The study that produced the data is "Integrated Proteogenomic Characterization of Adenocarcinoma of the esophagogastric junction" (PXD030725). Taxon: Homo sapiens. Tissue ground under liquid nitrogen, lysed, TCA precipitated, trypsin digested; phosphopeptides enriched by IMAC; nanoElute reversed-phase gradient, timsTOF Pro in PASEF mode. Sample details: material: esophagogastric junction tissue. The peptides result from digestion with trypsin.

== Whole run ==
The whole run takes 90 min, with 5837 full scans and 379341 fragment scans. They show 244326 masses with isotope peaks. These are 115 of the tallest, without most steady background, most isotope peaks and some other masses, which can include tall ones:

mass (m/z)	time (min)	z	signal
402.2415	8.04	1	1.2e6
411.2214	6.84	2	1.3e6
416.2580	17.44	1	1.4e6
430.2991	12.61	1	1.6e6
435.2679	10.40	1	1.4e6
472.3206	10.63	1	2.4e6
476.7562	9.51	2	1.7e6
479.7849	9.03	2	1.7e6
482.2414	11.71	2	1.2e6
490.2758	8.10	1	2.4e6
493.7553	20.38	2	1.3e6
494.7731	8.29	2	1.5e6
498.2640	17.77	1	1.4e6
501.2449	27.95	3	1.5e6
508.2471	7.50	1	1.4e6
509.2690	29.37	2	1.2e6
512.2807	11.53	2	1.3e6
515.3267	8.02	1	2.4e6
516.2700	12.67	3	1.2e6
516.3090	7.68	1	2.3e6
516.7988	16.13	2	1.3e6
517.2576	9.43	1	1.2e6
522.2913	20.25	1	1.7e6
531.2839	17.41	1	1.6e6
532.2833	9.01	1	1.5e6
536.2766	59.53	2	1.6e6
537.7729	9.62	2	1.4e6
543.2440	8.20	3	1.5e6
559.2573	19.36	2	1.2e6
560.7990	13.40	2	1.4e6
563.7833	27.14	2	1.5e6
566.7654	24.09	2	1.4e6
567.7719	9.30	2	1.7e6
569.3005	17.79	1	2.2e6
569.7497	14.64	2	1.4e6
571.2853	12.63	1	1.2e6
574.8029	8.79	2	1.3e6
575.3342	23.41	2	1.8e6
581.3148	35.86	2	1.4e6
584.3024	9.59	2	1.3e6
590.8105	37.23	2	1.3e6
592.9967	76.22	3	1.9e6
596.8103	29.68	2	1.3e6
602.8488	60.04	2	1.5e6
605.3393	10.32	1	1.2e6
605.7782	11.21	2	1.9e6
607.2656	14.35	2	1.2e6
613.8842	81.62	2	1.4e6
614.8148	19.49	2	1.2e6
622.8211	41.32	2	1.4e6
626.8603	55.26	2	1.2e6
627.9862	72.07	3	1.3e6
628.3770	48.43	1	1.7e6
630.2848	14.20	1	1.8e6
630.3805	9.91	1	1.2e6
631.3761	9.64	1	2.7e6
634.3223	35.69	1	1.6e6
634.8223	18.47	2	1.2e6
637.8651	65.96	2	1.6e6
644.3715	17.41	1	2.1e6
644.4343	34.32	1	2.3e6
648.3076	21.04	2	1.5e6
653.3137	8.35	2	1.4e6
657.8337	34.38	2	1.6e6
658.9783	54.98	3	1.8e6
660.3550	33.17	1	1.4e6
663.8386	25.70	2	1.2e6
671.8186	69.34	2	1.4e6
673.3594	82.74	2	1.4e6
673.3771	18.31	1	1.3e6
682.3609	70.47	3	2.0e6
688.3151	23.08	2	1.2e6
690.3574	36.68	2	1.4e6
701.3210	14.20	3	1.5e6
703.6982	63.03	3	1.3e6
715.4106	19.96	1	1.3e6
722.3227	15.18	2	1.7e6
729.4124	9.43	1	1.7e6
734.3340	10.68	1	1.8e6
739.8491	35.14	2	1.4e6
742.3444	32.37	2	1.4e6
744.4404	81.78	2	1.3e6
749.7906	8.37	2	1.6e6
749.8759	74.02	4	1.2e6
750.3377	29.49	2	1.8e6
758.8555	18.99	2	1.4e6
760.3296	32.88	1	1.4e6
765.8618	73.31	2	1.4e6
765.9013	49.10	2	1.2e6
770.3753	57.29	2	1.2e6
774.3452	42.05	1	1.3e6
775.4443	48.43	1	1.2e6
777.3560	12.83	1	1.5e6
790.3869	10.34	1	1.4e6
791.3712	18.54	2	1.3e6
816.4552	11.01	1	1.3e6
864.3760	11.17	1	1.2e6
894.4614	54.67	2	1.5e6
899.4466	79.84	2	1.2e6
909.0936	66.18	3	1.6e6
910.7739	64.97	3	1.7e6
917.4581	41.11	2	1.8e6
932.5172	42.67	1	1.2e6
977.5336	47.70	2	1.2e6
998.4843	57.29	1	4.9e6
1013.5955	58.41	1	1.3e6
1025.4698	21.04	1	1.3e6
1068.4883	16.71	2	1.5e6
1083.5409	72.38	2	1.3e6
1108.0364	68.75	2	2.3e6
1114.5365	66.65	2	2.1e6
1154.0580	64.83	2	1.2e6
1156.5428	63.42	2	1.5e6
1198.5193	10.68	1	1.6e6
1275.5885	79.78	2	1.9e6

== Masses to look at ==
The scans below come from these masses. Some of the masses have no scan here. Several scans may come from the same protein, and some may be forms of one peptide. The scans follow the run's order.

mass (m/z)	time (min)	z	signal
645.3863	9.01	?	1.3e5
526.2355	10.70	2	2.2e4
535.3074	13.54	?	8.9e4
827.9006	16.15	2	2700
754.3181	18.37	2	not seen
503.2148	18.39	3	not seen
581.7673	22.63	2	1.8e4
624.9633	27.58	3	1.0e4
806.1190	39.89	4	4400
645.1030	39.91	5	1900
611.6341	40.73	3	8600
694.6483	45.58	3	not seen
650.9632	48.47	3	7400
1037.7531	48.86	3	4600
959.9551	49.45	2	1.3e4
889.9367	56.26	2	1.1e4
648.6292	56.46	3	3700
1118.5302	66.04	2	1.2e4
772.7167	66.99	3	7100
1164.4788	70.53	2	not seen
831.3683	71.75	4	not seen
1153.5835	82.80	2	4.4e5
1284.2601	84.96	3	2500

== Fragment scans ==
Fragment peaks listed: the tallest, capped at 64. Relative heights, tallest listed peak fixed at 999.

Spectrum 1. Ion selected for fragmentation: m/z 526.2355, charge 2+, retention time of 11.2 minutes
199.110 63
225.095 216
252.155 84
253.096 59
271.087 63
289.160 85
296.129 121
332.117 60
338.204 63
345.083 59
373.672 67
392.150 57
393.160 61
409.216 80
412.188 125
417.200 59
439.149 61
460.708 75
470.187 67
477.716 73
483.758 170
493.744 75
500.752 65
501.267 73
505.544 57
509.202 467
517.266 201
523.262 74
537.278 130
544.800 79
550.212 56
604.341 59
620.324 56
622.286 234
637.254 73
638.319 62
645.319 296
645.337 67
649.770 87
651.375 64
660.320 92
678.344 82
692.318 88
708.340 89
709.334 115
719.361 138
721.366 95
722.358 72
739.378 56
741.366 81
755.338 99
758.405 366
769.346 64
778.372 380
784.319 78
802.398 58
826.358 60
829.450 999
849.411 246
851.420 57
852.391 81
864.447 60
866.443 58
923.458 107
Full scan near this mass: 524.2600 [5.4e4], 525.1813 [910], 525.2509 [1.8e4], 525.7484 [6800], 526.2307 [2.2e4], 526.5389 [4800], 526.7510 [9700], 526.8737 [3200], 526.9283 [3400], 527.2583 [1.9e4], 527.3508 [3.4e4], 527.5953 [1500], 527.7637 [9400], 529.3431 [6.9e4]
Proposed peptide: SDAGVIC[Carbamidomethyl]SDK
Assignment confidence: confident
Assigned peaks:
mz,ion
509.20,y4
622.29,y5
778.37,y7
849.41,y8

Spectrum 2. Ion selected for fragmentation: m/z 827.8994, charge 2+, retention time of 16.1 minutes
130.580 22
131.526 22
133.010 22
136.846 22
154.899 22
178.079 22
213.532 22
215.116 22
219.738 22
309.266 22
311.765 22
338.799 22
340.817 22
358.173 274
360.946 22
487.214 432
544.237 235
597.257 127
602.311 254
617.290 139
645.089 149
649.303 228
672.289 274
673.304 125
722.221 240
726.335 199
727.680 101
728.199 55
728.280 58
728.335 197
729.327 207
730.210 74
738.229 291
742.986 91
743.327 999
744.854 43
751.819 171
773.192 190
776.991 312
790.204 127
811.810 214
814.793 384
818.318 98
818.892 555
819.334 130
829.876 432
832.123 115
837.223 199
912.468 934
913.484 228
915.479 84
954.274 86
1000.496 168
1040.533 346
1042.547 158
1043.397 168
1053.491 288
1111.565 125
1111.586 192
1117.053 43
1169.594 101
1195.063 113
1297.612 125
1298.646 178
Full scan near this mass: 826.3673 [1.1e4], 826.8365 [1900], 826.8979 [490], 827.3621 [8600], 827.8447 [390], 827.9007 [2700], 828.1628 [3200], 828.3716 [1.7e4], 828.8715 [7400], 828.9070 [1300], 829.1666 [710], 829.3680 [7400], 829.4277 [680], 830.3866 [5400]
Proposed peptide: SAAGAEGAGAPAAAASAEPK
Assignment confidence: unlikely
Assigned peaks:
mz,ion
602.31,y6
912.47,y10
1040.53,y12
1111.57,y13
1297.61,y15
358.17,b5
487.21,b6
544.24,b7
672.29,b9
743.33,b10
1053.49,b14
597.26,b8-18
818.89,p-18^2

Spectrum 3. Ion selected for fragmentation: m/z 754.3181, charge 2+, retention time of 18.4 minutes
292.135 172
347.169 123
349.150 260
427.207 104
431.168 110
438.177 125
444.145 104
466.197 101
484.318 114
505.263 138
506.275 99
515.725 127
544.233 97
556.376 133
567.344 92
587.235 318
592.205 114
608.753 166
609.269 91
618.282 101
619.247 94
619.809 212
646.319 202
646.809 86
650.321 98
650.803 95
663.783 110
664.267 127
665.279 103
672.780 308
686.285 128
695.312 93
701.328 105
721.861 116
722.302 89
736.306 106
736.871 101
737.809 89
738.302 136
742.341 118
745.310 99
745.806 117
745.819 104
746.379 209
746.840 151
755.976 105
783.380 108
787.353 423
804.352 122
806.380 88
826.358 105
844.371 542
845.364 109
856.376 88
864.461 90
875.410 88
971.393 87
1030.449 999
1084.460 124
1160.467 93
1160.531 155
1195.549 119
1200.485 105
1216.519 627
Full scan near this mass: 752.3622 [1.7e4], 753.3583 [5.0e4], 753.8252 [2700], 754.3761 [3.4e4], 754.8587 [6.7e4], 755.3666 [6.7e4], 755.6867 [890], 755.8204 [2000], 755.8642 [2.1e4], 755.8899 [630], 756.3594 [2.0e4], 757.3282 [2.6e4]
Proposed peptide: YQGEWGTVC[Carbamidomethyl]HDR
Assignment confidence: confident
Assigned peaks:
mz,ion
427.21,y3
587.24,y4
787.35,y6
844.37,y7
1030.45,y8
515.73,y8^2
1216.52,y10
608.75,y10^2
672.78,y11^2
292.14,b2
349.15,b3
664.27,b5
826.36,y7-18
663.78,y11-18^2
1200.49,b10-18
745.31,p-18^2
745.81,p-17^2
745.82,p-18^2 13C

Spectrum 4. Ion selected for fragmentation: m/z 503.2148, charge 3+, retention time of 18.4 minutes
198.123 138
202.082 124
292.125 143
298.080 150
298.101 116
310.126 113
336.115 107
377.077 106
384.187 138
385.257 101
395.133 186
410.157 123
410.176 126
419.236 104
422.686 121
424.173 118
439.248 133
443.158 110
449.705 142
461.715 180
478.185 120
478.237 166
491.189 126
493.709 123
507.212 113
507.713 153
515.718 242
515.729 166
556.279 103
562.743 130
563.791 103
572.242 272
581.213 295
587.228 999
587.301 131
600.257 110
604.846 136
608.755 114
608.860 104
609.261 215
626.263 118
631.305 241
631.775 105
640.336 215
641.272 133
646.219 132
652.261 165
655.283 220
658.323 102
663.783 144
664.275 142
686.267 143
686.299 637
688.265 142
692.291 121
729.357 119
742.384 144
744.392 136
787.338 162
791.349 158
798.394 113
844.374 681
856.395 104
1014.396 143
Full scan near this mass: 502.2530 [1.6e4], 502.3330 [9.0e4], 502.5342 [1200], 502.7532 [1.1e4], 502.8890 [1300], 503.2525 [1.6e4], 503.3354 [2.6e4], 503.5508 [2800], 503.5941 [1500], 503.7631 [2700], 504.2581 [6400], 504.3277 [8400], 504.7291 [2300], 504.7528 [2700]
The same neutral mass as scan 3, in a different charge state and at about the same time. The peaks in common include scan 3's b5, y4, y6, y7, y8^2 and y10^2.
Proposed peptide: YQGEWGTVC[Carbamidomethyl]HDR
Assignment confidence: confident
Assigned peaks:
mz,ion
587.23,y4
686.30,y5
787.34,y6
844.37,y7
422.69,y7^2
515.73,y8^2
608.76,y10^2
292.13,b2
478.19,b4
664.28,b5
410.18,y3-17
507.21,y8-17^2
600.26,y10-17^2
663.78,y11-18^2

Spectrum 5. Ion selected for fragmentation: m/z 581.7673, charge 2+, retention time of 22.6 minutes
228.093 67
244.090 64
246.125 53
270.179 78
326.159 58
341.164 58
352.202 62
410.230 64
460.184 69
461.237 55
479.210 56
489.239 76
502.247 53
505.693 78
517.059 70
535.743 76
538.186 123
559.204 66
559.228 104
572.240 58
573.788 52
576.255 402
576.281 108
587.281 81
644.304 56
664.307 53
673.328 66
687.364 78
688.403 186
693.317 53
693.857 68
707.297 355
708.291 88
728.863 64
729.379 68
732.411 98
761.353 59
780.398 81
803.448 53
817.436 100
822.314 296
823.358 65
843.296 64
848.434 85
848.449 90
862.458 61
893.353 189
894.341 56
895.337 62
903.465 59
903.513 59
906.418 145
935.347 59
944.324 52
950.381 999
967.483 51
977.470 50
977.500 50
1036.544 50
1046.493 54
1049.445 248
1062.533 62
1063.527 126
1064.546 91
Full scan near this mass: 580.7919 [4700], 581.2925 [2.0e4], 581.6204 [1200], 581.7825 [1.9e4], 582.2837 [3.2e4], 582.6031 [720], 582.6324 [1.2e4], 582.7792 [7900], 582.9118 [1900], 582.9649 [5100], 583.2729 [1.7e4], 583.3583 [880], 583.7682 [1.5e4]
Proposed peptide: LVGADMPC[Carbamidomethyl]SGR
Assignment confidence: confident
Assigned peaks:
mz,ion
479.21,y4
576.26,y5
707.30,y6
822.31,y7
893.35,y8
950.38,y9
1049.45,y10
270.18,b3
587.28,b6
559.23,y5-17
244.09,int. GAD

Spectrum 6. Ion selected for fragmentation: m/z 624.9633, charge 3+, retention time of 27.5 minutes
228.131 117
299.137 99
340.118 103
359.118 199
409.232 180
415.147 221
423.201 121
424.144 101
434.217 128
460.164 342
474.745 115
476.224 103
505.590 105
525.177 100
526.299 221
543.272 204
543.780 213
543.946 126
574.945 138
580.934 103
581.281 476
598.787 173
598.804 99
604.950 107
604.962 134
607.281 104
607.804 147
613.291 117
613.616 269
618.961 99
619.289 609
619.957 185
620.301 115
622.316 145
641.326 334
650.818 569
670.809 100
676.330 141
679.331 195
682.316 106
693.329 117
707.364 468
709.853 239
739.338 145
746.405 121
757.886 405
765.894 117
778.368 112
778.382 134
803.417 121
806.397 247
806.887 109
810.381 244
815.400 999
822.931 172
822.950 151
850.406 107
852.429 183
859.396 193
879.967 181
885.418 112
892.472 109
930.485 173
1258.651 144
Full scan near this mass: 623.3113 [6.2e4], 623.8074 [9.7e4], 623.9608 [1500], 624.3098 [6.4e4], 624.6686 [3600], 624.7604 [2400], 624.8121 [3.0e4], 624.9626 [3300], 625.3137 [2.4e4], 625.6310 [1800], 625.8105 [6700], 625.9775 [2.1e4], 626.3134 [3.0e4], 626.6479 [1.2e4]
Proposed peptide: DQDTLSQHGIHDGLTVH
Assignment confidence: confident
Assigned peaks:
mz,ion
526.30,y5
641.33,y6
778.38,y7
474.75,y9^2
543.27,y10^2
650.82,y12^2
707.36,y13^2
757.89,y14^2
505.59,y14^3
815.40,y15^2
359.12,b3
460.16,b4
859.40,b16^2
930.49,y9-18
598.79,y11-17^2
806.40,y15-18^2
806.89,y15-17^2
850.41,b16-18^2
618.96,p-18^3
619.29,p-17^3

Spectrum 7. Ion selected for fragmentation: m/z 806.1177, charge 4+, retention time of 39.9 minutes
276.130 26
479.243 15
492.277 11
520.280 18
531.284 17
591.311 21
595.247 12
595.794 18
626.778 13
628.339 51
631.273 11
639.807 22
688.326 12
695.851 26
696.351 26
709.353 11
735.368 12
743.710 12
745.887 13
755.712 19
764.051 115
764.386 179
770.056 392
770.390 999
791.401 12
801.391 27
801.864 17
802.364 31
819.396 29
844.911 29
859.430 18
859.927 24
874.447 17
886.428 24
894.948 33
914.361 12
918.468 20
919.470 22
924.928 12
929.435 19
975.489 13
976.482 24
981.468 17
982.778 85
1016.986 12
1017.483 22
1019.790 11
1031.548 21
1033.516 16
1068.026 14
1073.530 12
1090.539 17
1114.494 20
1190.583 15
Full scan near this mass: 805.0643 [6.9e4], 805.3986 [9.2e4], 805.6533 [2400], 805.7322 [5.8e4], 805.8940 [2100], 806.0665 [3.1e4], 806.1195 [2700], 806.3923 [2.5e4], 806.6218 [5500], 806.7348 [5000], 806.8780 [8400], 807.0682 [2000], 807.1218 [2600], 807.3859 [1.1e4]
Proposed peptide: FQC[Carbamidomethyl]EGSETHLALC[Carbamidomethyl]PIVQHPEDTC[Carbamidomethyl]IHSR
Assignment confidence: probable
Assigned peaks:
mz,ion
1114.49,y9
844.91,y14^2
924.93,y15^2
981.47,y16^2
1016.99,y17^2
1073.53,y18^2
886.43,y23^3
929.44,y24^3
982.78,y25^3
276.13,b2
595.25,b10^2
801.86,p-17^4
1017.48,y17^2 13C

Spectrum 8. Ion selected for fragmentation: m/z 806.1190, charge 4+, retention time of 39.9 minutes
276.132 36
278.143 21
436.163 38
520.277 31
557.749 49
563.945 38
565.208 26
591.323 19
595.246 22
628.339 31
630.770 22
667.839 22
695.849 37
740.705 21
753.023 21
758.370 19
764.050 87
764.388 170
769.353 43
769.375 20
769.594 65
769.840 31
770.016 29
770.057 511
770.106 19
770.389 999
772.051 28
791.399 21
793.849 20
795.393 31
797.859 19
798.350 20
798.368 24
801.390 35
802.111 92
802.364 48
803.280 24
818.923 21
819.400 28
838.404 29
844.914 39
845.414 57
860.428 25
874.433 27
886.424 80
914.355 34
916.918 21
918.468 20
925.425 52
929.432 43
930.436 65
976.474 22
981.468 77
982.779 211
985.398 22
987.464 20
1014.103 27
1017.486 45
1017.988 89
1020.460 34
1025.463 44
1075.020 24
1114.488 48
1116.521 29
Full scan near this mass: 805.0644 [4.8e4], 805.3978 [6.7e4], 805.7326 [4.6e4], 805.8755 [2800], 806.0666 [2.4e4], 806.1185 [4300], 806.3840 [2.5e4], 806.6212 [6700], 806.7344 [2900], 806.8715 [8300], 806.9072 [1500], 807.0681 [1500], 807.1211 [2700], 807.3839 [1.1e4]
Same precursor as scan 7 and at about the same time. The peaks in common include that scan's b2, b10^2, y9, y14^2, y16^2, y23^3, y24^3 and y25^3.
Proposed peptide: FQC[Carbamidomethyl]EGSETHLALC[Carbamidomethyl]PIVQHPEDTC[Carbamidomethyl]IHSR
Assignment confidence: probable
Assigned peaks:
mz,ion
1114.49,y9
557.75,y9^2
844.91,y14^2
981.47,y16^2
795.39,y20^3
838.40,y21^3
886.42,y23^3
929.43,y24^3
982.78,y25^3
1025.46,y26^3
769.35,y26^4
276.13,b2
436.16,b3
565.21,b4
595.25,b10^2
630.77,b11^2
845.41,y14^2 13C

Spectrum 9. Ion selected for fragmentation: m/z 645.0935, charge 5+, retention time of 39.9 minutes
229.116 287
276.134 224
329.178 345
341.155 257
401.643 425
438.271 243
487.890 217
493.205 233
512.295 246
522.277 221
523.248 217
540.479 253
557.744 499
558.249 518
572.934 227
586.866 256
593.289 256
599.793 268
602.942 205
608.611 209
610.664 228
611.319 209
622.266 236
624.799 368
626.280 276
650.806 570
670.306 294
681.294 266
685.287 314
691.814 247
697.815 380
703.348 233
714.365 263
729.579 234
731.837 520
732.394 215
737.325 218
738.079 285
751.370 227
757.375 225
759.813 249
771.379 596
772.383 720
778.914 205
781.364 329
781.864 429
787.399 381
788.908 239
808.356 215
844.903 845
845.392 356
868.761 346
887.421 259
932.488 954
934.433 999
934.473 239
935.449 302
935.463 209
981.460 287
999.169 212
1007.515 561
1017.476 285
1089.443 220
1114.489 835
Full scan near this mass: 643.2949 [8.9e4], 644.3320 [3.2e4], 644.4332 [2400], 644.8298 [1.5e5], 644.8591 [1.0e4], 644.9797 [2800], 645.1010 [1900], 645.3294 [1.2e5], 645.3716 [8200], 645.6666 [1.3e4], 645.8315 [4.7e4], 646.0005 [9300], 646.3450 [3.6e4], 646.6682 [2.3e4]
The same neutral mass as scan 7, at another charge and at about the same time. Recurring here: scan 7's b2, y9, y14^2 and y16^2.
Proposed peptide: FQC[Carbamidomethyl]EGSETHLALC[Carbamidomethyl]PIVQHPEDTC[Carbamidomethyl]IHSR
Assignment confidence: possible
Assigned peaks:
mz,ion
512.30,y4
1114.49,y9
557.74,y9^2
626.28,y10^2
844.90,y14^2
981.46,y16^2
276.13,b2
681.29,y11-18^2
622.27,b11-17^2
558.25,y9^2 13C

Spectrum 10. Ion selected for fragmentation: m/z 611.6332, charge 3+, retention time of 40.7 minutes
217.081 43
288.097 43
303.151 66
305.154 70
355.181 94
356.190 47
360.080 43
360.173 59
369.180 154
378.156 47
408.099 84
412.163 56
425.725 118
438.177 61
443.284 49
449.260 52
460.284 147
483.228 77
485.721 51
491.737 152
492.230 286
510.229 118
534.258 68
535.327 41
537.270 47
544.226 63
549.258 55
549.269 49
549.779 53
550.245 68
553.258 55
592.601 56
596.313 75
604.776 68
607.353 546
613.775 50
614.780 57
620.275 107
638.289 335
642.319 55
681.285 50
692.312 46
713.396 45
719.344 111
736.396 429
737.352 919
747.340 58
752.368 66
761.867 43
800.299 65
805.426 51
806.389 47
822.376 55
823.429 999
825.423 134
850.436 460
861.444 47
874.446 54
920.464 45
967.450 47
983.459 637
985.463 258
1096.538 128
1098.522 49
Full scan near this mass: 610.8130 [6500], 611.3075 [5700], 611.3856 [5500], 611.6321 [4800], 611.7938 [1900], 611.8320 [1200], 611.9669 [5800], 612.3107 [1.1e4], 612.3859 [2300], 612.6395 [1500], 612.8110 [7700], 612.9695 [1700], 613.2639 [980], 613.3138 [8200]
Proposed peptide: HKEDAGVIC[Carbamidomethyl]SEFTALR
Assignment confidence: confident
Assigned peaks:
mz,ion
460.28,y4
607.35,y5
736.40,y6
823.43,y7
983.46,y8
492.23,y8^2
1096.54,y9
510.23,b4
638.29,b6
737.35,b7
369.18,b7^2
850.44,b8
425.73,b8^2
549.26,b10^2
613.78,b11^2
805.43,y7-18
806.39,y7-17
483.23,y8-18^2
620.28,b6-18
719.34,b7-18
360.17,b7-18^2
604.78,b11-18^2
217.08,int. SE

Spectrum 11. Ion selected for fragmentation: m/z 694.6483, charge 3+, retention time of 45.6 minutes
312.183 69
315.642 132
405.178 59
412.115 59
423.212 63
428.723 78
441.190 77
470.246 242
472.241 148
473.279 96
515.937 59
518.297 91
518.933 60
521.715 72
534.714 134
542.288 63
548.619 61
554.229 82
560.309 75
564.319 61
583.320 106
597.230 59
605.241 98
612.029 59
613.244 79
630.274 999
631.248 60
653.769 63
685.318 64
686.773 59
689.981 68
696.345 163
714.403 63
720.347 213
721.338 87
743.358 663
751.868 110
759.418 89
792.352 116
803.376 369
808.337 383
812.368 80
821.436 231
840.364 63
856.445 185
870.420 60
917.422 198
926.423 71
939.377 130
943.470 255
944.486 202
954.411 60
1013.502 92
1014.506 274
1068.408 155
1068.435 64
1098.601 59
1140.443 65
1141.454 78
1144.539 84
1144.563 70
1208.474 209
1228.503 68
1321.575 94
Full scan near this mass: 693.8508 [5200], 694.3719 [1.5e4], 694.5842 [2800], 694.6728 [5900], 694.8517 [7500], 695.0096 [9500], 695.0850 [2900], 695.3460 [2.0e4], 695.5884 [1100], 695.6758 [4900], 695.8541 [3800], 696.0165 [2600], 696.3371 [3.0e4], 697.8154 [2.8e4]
Proposed peptide: [Gln->pyro-Glu]-QTAC[Carbamidomethyl]HLNMEASLIC[Carbamidomethyl]SAHR
Assignment confidence: confident
Assigned peaks:
mz,ion
312.18,y2
470.25,y4
630.27,y5
315.64,y5^2
743.36,y6
856.45,y7
428.72,y7^2
943.47,y8
472.24,y8^2
1014.51,y9
808.34,b7
939.38,b8
1068.44,b9
534.71,b9^2
954.41,b17^2
613.24,y5-17
926.42,y16-18^2
1208.47,b11-18
605.24,b11-17^2
1321.58,b12-18

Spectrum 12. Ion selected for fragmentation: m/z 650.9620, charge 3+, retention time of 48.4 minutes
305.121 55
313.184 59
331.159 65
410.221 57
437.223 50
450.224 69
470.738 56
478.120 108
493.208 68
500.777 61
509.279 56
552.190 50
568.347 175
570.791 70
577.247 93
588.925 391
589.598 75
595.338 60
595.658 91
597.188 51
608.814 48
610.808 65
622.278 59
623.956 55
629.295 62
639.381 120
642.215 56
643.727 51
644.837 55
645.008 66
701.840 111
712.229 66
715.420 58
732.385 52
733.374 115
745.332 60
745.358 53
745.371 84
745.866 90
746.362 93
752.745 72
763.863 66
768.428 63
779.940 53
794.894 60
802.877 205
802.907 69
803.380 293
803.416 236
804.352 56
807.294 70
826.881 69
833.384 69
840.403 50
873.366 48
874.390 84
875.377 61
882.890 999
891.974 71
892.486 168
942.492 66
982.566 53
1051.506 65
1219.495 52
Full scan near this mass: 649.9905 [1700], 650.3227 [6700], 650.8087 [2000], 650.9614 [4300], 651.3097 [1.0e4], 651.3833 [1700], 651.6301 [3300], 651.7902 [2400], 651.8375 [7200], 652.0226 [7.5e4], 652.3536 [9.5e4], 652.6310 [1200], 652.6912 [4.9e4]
Proposed peptide: SVC[Carbamidomethyl]DSDFSLHAANVLC[Carbamidomethyl]R
Assignment confidence: confident
Assigned peaks:
mz,ion
732.39,y6
803.42,y7
470.74,y8^2
570.79,y10^2
701.84,y12^2
745.37,y13^2
802.88,y14^2
882.89,y15^2
588.93,y15^3
1219.50,b11
874.39,y15-17^2
478.12,int. C[Carbamidomethyl]DSD
745.87,y13^2 13C
746.36,y13^2 13C2
803.38,y14^2 13C

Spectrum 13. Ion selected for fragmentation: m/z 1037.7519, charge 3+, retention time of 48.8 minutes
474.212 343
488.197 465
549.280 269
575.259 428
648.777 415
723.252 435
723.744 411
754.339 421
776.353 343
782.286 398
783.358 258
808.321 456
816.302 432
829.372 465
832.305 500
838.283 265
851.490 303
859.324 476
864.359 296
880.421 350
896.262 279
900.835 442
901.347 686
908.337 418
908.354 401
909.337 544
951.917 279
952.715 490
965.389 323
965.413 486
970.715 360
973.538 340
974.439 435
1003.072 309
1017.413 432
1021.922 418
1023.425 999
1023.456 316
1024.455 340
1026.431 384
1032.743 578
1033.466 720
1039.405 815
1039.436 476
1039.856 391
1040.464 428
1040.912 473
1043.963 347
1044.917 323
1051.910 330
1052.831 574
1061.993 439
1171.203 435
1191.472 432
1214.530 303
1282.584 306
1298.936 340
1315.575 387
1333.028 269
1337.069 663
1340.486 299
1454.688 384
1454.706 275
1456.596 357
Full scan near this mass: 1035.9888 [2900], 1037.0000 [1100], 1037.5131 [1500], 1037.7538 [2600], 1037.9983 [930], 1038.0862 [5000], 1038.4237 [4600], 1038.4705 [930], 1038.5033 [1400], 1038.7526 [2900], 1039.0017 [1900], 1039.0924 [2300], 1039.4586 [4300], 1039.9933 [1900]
Proposed peptide: NSGWGNNDC[Carbamidomethyl]SHSEDVGVIC[Carbamidomethyl]SDASDMELR
Assignment confidence: possible
Assigned peaks:
mz,ion
1023.46,y9
648.78,y11^2
776.35,y14^2
1191.47,y21^2
723.25,b13^2
908.35,b17^2
1044.92,b19^2
1024.46,y9 13C

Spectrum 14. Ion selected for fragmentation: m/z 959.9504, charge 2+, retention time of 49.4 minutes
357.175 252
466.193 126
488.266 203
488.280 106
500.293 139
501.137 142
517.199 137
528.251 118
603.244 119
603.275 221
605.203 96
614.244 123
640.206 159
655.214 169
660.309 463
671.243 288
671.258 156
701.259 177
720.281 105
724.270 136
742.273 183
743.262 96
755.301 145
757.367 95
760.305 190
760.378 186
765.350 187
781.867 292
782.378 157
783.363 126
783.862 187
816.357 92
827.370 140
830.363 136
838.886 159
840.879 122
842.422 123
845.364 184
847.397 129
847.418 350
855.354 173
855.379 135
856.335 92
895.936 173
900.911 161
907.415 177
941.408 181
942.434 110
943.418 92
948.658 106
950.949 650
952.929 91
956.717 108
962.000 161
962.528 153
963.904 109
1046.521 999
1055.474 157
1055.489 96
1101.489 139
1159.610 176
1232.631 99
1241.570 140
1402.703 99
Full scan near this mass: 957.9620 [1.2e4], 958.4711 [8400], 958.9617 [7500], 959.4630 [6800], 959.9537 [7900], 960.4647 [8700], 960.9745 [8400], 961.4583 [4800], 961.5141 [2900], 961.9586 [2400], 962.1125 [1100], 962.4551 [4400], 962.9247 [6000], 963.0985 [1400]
Proposed peptide: ELNC[Carbamidomethyl]GDAISLSVGDHFGK
Assignment confidence: probable
Assigned peaks:
mz,ion
488.27,y4
660.31,y6
1046.52,y10
1159.61,y11
1402.70,y14
781.87,y15^2
838.89,y16^2
357.18,b3
517.20,b4
760.31,b7
830.36,y16-17^2
671.24,b6-18
742.27,b7-18
743.26,b7-17
855.38,b8-18
856.34,b8-17
1055.49,b10-18
1241.57,b12-18
950.95,p-18^2

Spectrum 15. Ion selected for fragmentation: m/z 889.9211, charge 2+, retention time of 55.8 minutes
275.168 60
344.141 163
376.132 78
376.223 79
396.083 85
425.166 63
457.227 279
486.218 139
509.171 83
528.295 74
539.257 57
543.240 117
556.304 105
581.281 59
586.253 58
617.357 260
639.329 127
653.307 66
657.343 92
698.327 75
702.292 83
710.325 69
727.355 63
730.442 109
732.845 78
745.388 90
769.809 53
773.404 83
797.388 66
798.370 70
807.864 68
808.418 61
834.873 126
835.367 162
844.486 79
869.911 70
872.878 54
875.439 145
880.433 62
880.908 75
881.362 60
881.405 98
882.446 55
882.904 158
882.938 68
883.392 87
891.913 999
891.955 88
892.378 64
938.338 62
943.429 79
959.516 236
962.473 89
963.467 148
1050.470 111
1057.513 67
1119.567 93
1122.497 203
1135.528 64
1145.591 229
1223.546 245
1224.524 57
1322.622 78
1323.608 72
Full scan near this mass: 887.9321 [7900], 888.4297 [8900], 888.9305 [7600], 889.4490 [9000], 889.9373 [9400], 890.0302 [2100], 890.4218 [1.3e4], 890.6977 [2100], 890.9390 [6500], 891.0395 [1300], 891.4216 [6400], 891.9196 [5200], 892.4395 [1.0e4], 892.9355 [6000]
Proposed peptide: EDVIVTC[Carbamidomethyl]SGDATWGLR
Assignment confidence: probable
Assigned peaks:
mz,ion
875.44,y8
962.47,y9
1122.50,y10
1223.55,y11
1322.62,y12
344.14,b3
457.23,b4
556.30,b5
657.34,b6
653.31,y12-17^2
639.33,b6-18
943.43,b9-18
880.91,p-18^2
881.41,p-17^2

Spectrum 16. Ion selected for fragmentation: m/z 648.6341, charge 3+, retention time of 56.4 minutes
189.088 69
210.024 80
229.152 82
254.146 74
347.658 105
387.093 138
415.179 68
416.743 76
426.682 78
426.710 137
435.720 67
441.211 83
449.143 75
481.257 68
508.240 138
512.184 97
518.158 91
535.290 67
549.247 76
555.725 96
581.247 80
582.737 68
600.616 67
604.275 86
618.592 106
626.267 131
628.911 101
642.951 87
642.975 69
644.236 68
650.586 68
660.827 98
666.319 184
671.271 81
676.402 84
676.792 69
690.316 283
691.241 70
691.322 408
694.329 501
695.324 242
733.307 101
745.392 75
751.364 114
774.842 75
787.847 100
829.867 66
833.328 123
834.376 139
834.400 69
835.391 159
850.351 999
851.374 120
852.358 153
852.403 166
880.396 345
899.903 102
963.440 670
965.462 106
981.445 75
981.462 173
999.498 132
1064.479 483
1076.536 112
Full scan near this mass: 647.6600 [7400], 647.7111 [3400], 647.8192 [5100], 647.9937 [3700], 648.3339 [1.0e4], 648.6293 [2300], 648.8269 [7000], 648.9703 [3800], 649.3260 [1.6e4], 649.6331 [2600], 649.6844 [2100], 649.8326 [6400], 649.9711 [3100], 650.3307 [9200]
Proposed peptide: IHEQWWTIC[Carbamidomethyl]DQNWK
Assignment confidence: probable
Assigned peaks:
mz,ion
690.32,y5
850.35,y6
963.44,y7
1064.48,y8
694.33,b5
880.40,b6
981.46,b7
833.33,y6-17
1076.54,b8-18
676.79,b10-17^2
642.95,p-17^3
581.25,int. HEQW

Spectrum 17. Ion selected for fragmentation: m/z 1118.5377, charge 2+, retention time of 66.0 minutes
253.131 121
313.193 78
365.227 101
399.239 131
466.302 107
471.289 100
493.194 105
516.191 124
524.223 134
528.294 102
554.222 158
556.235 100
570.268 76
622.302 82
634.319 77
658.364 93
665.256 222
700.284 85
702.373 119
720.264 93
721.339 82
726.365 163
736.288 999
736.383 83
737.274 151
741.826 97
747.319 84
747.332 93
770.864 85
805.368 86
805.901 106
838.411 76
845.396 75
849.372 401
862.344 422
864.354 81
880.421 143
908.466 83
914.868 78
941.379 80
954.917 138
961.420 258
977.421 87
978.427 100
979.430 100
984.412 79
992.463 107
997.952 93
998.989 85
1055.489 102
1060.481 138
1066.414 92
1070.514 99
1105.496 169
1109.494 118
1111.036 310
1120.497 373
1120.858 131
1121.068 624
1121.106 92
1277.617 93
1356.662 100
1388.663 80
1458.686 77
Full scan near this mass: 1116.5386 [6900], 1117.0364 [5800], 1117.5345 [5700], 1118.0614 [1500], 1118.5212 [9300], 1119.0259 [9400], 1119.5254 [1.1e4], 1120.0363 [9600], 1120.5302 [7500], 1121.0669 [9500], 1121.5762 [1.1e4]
Proposed peptide: no reliable match

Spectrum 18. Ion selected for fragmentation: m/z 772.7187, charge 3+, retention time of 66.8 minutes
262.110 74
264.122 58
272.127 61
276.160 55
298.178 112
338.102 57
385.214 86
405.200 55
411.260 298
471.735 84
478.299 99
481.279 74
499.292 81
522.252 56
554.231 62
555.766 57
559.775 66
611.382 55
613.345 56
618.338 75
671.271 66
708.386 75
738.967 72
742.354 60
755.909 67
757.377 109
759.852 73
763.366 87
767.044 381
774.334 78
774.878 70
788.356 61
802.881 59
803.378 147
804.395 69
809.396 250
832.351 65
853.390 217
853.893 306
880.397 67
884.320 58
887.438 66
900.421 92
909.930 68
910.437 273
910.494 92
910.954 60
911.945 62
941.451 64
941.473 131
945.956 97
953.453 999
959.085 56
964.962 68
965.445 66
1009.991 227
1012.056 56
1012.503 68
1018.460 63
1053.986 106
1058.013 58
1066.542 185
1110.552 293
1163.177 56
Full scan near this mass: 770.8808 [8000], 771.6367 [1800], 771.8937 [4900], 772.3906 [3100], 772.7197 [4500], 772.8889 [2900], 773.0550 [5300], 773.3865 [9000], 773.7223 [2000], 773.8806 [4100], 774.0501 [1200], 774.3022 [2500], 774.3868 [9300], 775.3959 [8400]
Proposed peptide: PSLISITSFNEWHEGTQIEK
Assignment confidence: confident
Assigned peaks:
mz,ion
276.16,y2
618.34,y5
804.40,y7
941.47,y8
802.88,y13^2
853.39,y14^2
909.93,y15^2
953.45,y16^2
1009.99,y17^2
1066.54,y18^2
298.18,b3
411.26,b4
611.38,b6
900.42,b16^2
499.29,y4-18
555.77,y9-17^2
1058.01,y18-17^2
1012.50,b18-17^2
767.04,p-17^3
853.89,y14^2 13C

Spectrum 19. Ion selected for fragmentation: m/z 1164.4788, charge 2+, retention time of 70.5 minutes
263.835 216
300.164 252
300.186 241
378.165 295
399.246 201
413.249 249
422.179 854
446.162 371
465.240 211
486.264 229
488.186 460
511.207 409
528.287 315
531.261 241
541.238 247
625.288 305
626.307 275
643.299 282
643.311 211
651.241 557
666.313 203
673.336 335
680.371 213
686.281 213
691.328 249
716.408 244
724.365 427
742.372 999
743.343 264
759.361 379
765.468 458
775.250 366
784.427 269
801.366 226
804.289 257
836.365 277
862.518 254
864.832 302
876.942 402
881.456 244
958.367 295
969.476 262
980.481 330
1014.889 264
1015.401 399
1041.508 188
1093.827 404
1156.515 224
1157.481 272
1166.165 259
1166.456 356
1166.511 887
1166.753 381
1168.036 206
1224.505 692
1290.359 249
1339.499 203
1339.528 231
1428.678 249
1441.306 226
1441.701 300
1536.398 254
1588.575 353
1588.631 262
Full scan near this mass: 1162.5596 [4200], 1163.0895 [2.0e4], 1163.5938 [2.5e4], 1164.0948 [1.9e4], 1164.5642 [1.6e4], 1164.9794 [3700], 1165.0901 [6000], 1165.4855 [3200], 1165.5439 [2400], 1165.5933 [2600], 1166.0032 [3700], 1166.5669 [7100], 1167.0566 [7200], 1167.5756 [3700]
Proposed peptide: IWLDDVSC[Carbamidomethyl]DGDESDLWSC[Carbamidomethyl]R
Assignment confidence: confident
Assigned peaks:
mz,ion
422.18,y3
836.37,y6
1224.51,y10
1339.53,y11
958.37,y16^2
1014.89,y17^2
413.25,b3
528.29,b4
643.31,b5
742.37,b6
625.29,b5-18
724.37,b6-18

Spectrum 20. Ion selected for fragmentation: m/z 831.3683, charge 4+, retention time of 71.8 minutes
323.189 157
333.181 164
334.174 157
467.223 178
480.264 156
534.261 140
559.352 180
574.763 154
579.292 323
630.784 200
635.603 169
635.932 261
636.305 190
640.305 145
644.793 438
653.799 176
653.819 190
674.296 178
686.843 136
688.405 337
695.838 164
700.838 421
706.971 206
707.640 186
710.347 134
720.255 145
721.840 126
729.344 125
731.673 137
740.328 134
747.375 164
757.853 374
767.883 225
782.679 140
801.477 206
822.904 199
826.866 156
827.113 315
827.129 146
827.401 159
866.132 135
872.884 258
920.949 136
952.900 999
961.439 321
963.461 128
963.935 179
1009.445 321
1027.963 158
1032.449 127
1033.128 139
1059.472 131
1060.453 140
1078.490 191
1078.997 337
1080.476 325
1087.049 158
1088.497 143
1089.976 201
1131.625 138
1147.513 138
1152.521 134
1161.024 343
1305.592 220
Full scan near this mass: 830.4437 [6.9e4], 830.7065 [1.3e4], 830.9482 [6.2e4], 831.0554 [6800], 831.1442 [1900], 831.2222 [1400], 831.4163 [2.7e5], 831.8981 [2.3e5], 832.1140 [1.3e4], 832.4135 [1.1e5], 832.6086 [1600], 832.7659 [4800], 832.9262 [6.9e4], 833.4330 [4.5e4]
Proposed peptide: VEIYHDGFWGTIC[Carbamidomethyl]DDGWDLSDAHVVC[Carbamidomethyl]QK
Assignment confidence: probable
Assigned peaks:
mz,ion
534.26,y4
636.31,y11^2
729.34,y12^2
757.85,y13^2
872.88,y15^2
952.90,y16^2
635.60,y16^3
1009.45,y17^2
706.97,y18^3
961.44,b8
1147.51,b9
1305.59,b11
1059.47,b27^3
700.84,b12-18^2
826.87,p-18^4
827.11,p-17^4
635.93,y16^3 13C

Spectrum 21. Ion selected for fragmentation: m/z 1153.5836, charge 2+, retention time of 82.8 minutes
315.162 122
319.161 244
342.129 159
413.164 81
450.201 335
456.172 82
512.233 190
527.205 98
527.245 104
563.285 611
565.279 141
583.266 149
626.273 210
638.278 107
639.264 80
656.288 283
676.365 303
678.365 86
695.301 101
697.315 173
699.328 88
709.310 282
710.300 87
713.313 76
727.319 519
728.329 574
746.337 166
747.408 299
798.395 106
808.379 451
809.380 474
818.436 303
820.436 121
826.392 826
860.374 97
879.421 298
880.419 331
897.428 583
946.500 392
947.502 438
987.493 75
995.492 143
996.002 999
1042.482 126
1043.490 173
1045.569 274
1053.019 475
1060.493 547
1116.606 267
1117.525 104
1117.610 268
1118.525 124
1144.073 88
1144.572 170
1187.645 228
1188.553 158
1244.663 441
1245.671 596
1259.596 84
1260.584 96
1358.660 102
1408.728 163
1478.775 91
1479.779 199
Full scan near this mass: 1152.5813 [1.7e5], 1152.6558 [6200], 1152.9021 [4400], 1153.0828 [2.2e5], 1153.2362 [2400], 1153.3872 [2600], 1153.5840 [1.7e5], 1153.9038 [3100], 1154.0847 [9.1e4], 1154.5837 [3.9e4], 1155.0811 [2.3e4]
Proposed peptide: SINPDEAVAYGAAVQAAVLM[Oxidation]GDK
Assignment confidence: probable
Assigned peaks:
mz,ion
319.16,y3
315.16,b3
527.25,b5
656.29,b6
727.32,b7
826.39,b8
897.43,b9
1060.49,b10
1117.53,b11
1188.55,b12
1259.60,b13
1358.66,b14
987.49,y20-18^2
638.28,b6-18
639.26,b6-17
709.31,b7-18
710.30,b7-17
808.38,b8-18
879.42,b9-18
1042.48,b10-18
699.33,a7
798.40,a8
1144.57,p-18^2
342.13,int. PDE
413.16,int. PDEA
456.17,int. NPDE
512.23,int. PDEAV
880.42,b9-18 13C
1118.53,b11 13C

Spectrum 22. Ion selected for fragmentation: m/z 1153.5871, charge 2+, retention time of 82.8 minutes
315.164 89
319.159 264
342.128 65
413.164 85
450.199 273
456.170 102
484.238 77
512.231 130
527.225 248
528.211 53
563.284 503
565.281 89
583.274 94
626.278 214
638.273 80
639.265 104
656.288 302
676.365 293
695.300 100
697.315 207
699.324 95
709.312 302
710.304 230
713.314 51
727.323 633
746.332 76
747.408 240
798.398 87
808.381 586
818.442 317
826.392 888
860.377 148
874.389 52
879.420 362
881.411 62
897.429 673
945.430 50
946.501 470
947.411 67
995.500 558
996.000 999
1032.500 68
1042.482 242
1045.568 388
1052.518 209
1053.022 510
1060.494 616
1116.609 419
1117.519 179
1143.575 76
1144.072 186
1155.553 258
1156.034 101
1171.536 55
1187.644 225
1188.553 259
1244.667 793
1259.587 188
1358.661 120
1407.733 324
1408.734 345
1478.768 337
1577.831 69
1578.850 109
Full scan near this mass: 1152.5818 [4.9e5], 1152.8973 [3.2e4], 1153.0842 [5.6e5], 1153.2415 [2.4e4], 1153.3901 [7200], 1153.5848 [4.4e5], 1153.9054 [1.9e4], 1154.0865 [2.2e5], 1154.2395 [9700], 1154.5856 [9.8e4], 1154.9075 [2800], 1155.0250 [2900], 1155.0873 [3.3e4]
The same precursor as scan 21 and at about the same time. Recurring here: that scan's b8, b9, b10, b11, b12, b13, b14 and y3.
Proposed peptide: SINPDEAVAYGAAVQAAVLM[Oxidation]GDK
Assignment confidence: probable
Assigned peaks:
mz,ion
319.16,y3
315.16,b3
656.29,b6
727.32,b7
826.39,b8
897.43,b9
1060.49,b10
1117.52,b11
1188.55,b12
1259.59,b13
1358.66,b14
638.27,b6-18
639.27,b6-17
709.31,b7-18
710.30,b7-17
808.38,b8-18
879.42,b9-18
1042.48,b10-18
1171.54,b12-17
699.32,a7
798.40,a8
1032.50,a10
342.13,int. PDE
413.16,int. PDEA
456.17,int. NPDE
512.23,int. PDEAV
583.27,int. PDEAVA

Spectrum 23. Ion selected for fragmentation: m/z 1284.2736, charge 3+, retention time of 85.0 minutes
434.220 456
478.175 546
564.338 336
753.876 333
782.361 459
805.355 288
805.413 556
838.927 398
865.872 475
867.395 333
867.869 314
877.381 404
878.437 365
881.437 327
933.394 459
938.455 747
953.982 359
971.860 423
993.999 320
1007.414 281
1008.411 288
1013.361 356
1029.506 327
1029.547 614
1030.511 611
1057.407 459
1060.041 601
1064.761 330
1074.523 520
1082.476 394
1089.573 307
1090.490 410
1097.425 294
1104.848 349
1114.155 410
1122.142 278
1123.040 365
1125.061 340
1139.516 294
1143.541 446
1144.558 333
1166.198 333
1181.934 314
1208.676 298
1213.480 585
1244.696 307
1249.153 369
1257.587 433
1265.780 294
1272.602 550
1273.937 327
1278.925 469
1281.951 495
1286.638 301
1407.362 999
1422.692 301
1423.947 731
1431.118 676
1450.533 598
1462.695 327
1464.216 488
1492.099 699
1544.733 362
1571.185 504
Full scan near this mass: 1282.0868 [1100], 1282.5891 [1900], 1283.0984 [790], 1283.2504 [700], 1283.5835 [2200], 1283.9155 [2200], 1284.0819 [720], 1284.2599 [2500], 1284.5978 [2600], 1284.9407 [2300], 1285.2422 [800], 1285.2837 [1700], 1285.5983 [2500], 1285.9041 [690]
Proposed peptide: SMMQSLSQNPDLAAQMMLNSPLFTANPQLQEQMR
Assignment confidence: possible
Assigned peaks:
mz,ion
434.22,y3
1029.51,y8
1143.54,y9
1462.70,y12
994.00,y17^2
1125.06,y19^2
1422.69,y25^2
478.18,b4
1007.41,b9
1008.41,b9 13C

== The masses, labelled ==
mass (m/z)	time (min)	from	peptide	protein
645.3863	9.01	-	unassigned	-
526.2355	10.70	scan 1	SDAGVIC[Carbamidomethyl]SDK	CD163L1
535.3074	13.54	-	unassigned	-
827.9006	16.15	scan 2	SAAGAEGAGAPAAAASAEPK (only a guess)	UBQLN1, if the peptide is right
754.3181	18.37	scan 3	YQGEWGTVC[Carbamidomethyl]HDR	CD163L1
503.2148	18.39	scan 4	YQGEWGTVC[Carbamidomethyl]HDR	CD163L1
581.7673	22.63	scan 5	LVGADMPC[Carbamidomethyl]SGR	CD163L1
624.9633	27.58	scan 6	DQDTLSQHGIHDGLTVH	UBQLN1
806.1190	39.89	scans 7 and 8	FQC[Carbamidomethyl]EGSETHLALC[Carbamidomethyl]PIVQHPEDTC[Carbamidomethyl]IHSR	CD163L1
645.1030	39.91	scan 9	FQC[Carbamidomethyl]EGSETHLALC[Carbamidomethyl]PIVQHPEDTC[Carbamidomethyl]IHSR (uncertain)	CD163L1, if the peptide is right
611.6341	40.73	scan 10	HKEDAGVIC[Carbamidomethyl]SEFTALR	CD163L1
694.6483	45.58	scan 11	[Gln->pyro-Glu]-QTAC[Carbamidomethyl]HLNMEASLIC[Carbamidomethyl]SAHR	CD163L1
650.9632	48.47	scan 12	SVC[Carbamidomethyl]DSDFSLHAANVLC[Carbamidomethyl]R	CD163L1
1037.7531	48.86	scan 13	NSGWGNNDC[Carbamidomethyl]SHSEDVGVIC[Carbamidomethyl]SDASDMELR (uncertain)	CD163L1, if the peptide is right
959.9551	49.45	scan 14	ELNC[Carbamidomethyl]GDAISLSVGDHFGK	CD163L1
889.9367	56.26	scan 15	EDVIVTC[Carbamidomethyl]SGDATWGLR	CD163L1
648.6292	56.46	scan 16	IHEQWWTIC[Carbamidomethyl]DQNWK	CD163L1
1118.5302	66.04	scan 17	unassigned	-
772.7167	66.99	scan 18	PSLISITSFNEWHEGTQIEK	MANEA
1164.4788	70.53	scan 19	IWLDDVSC[Carbamidomethyl]DGDESDLWSC[Carbamidomethyl]R	CD163L1
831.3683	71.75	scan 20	VEIYHDGFWGTIC[Carbamidomethyl]DDGWDLSDAHVVC[Carbamidomethyl]QK	CD163L1
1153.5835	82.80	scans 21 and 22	SINPDEAVAYGAAVQAAVLM[Oxidation]GDK	HSPA6
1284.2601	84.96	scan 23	SMMQSLSQNPDLAAQMMLNSPLFTANPQLQEQMR (uncertain)	-

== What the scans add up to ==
- Scans 1, 3, 4, 5, 7, 8, 10, 11, 12, 14, 15, 16, 19 and 20: 12 peptides of Scavenger receptor cysteine-rich type 1 protein M160 (CD163L1, Q9NR16). These scans cover residues 386-399, 462-471, 493-504, 569-584, 645-663, 776-793, 797-807, 818-852, 862-888, 1049-1076 and 1127-1142 of its 1453 residues. Scans 9 and 13 may belong here too.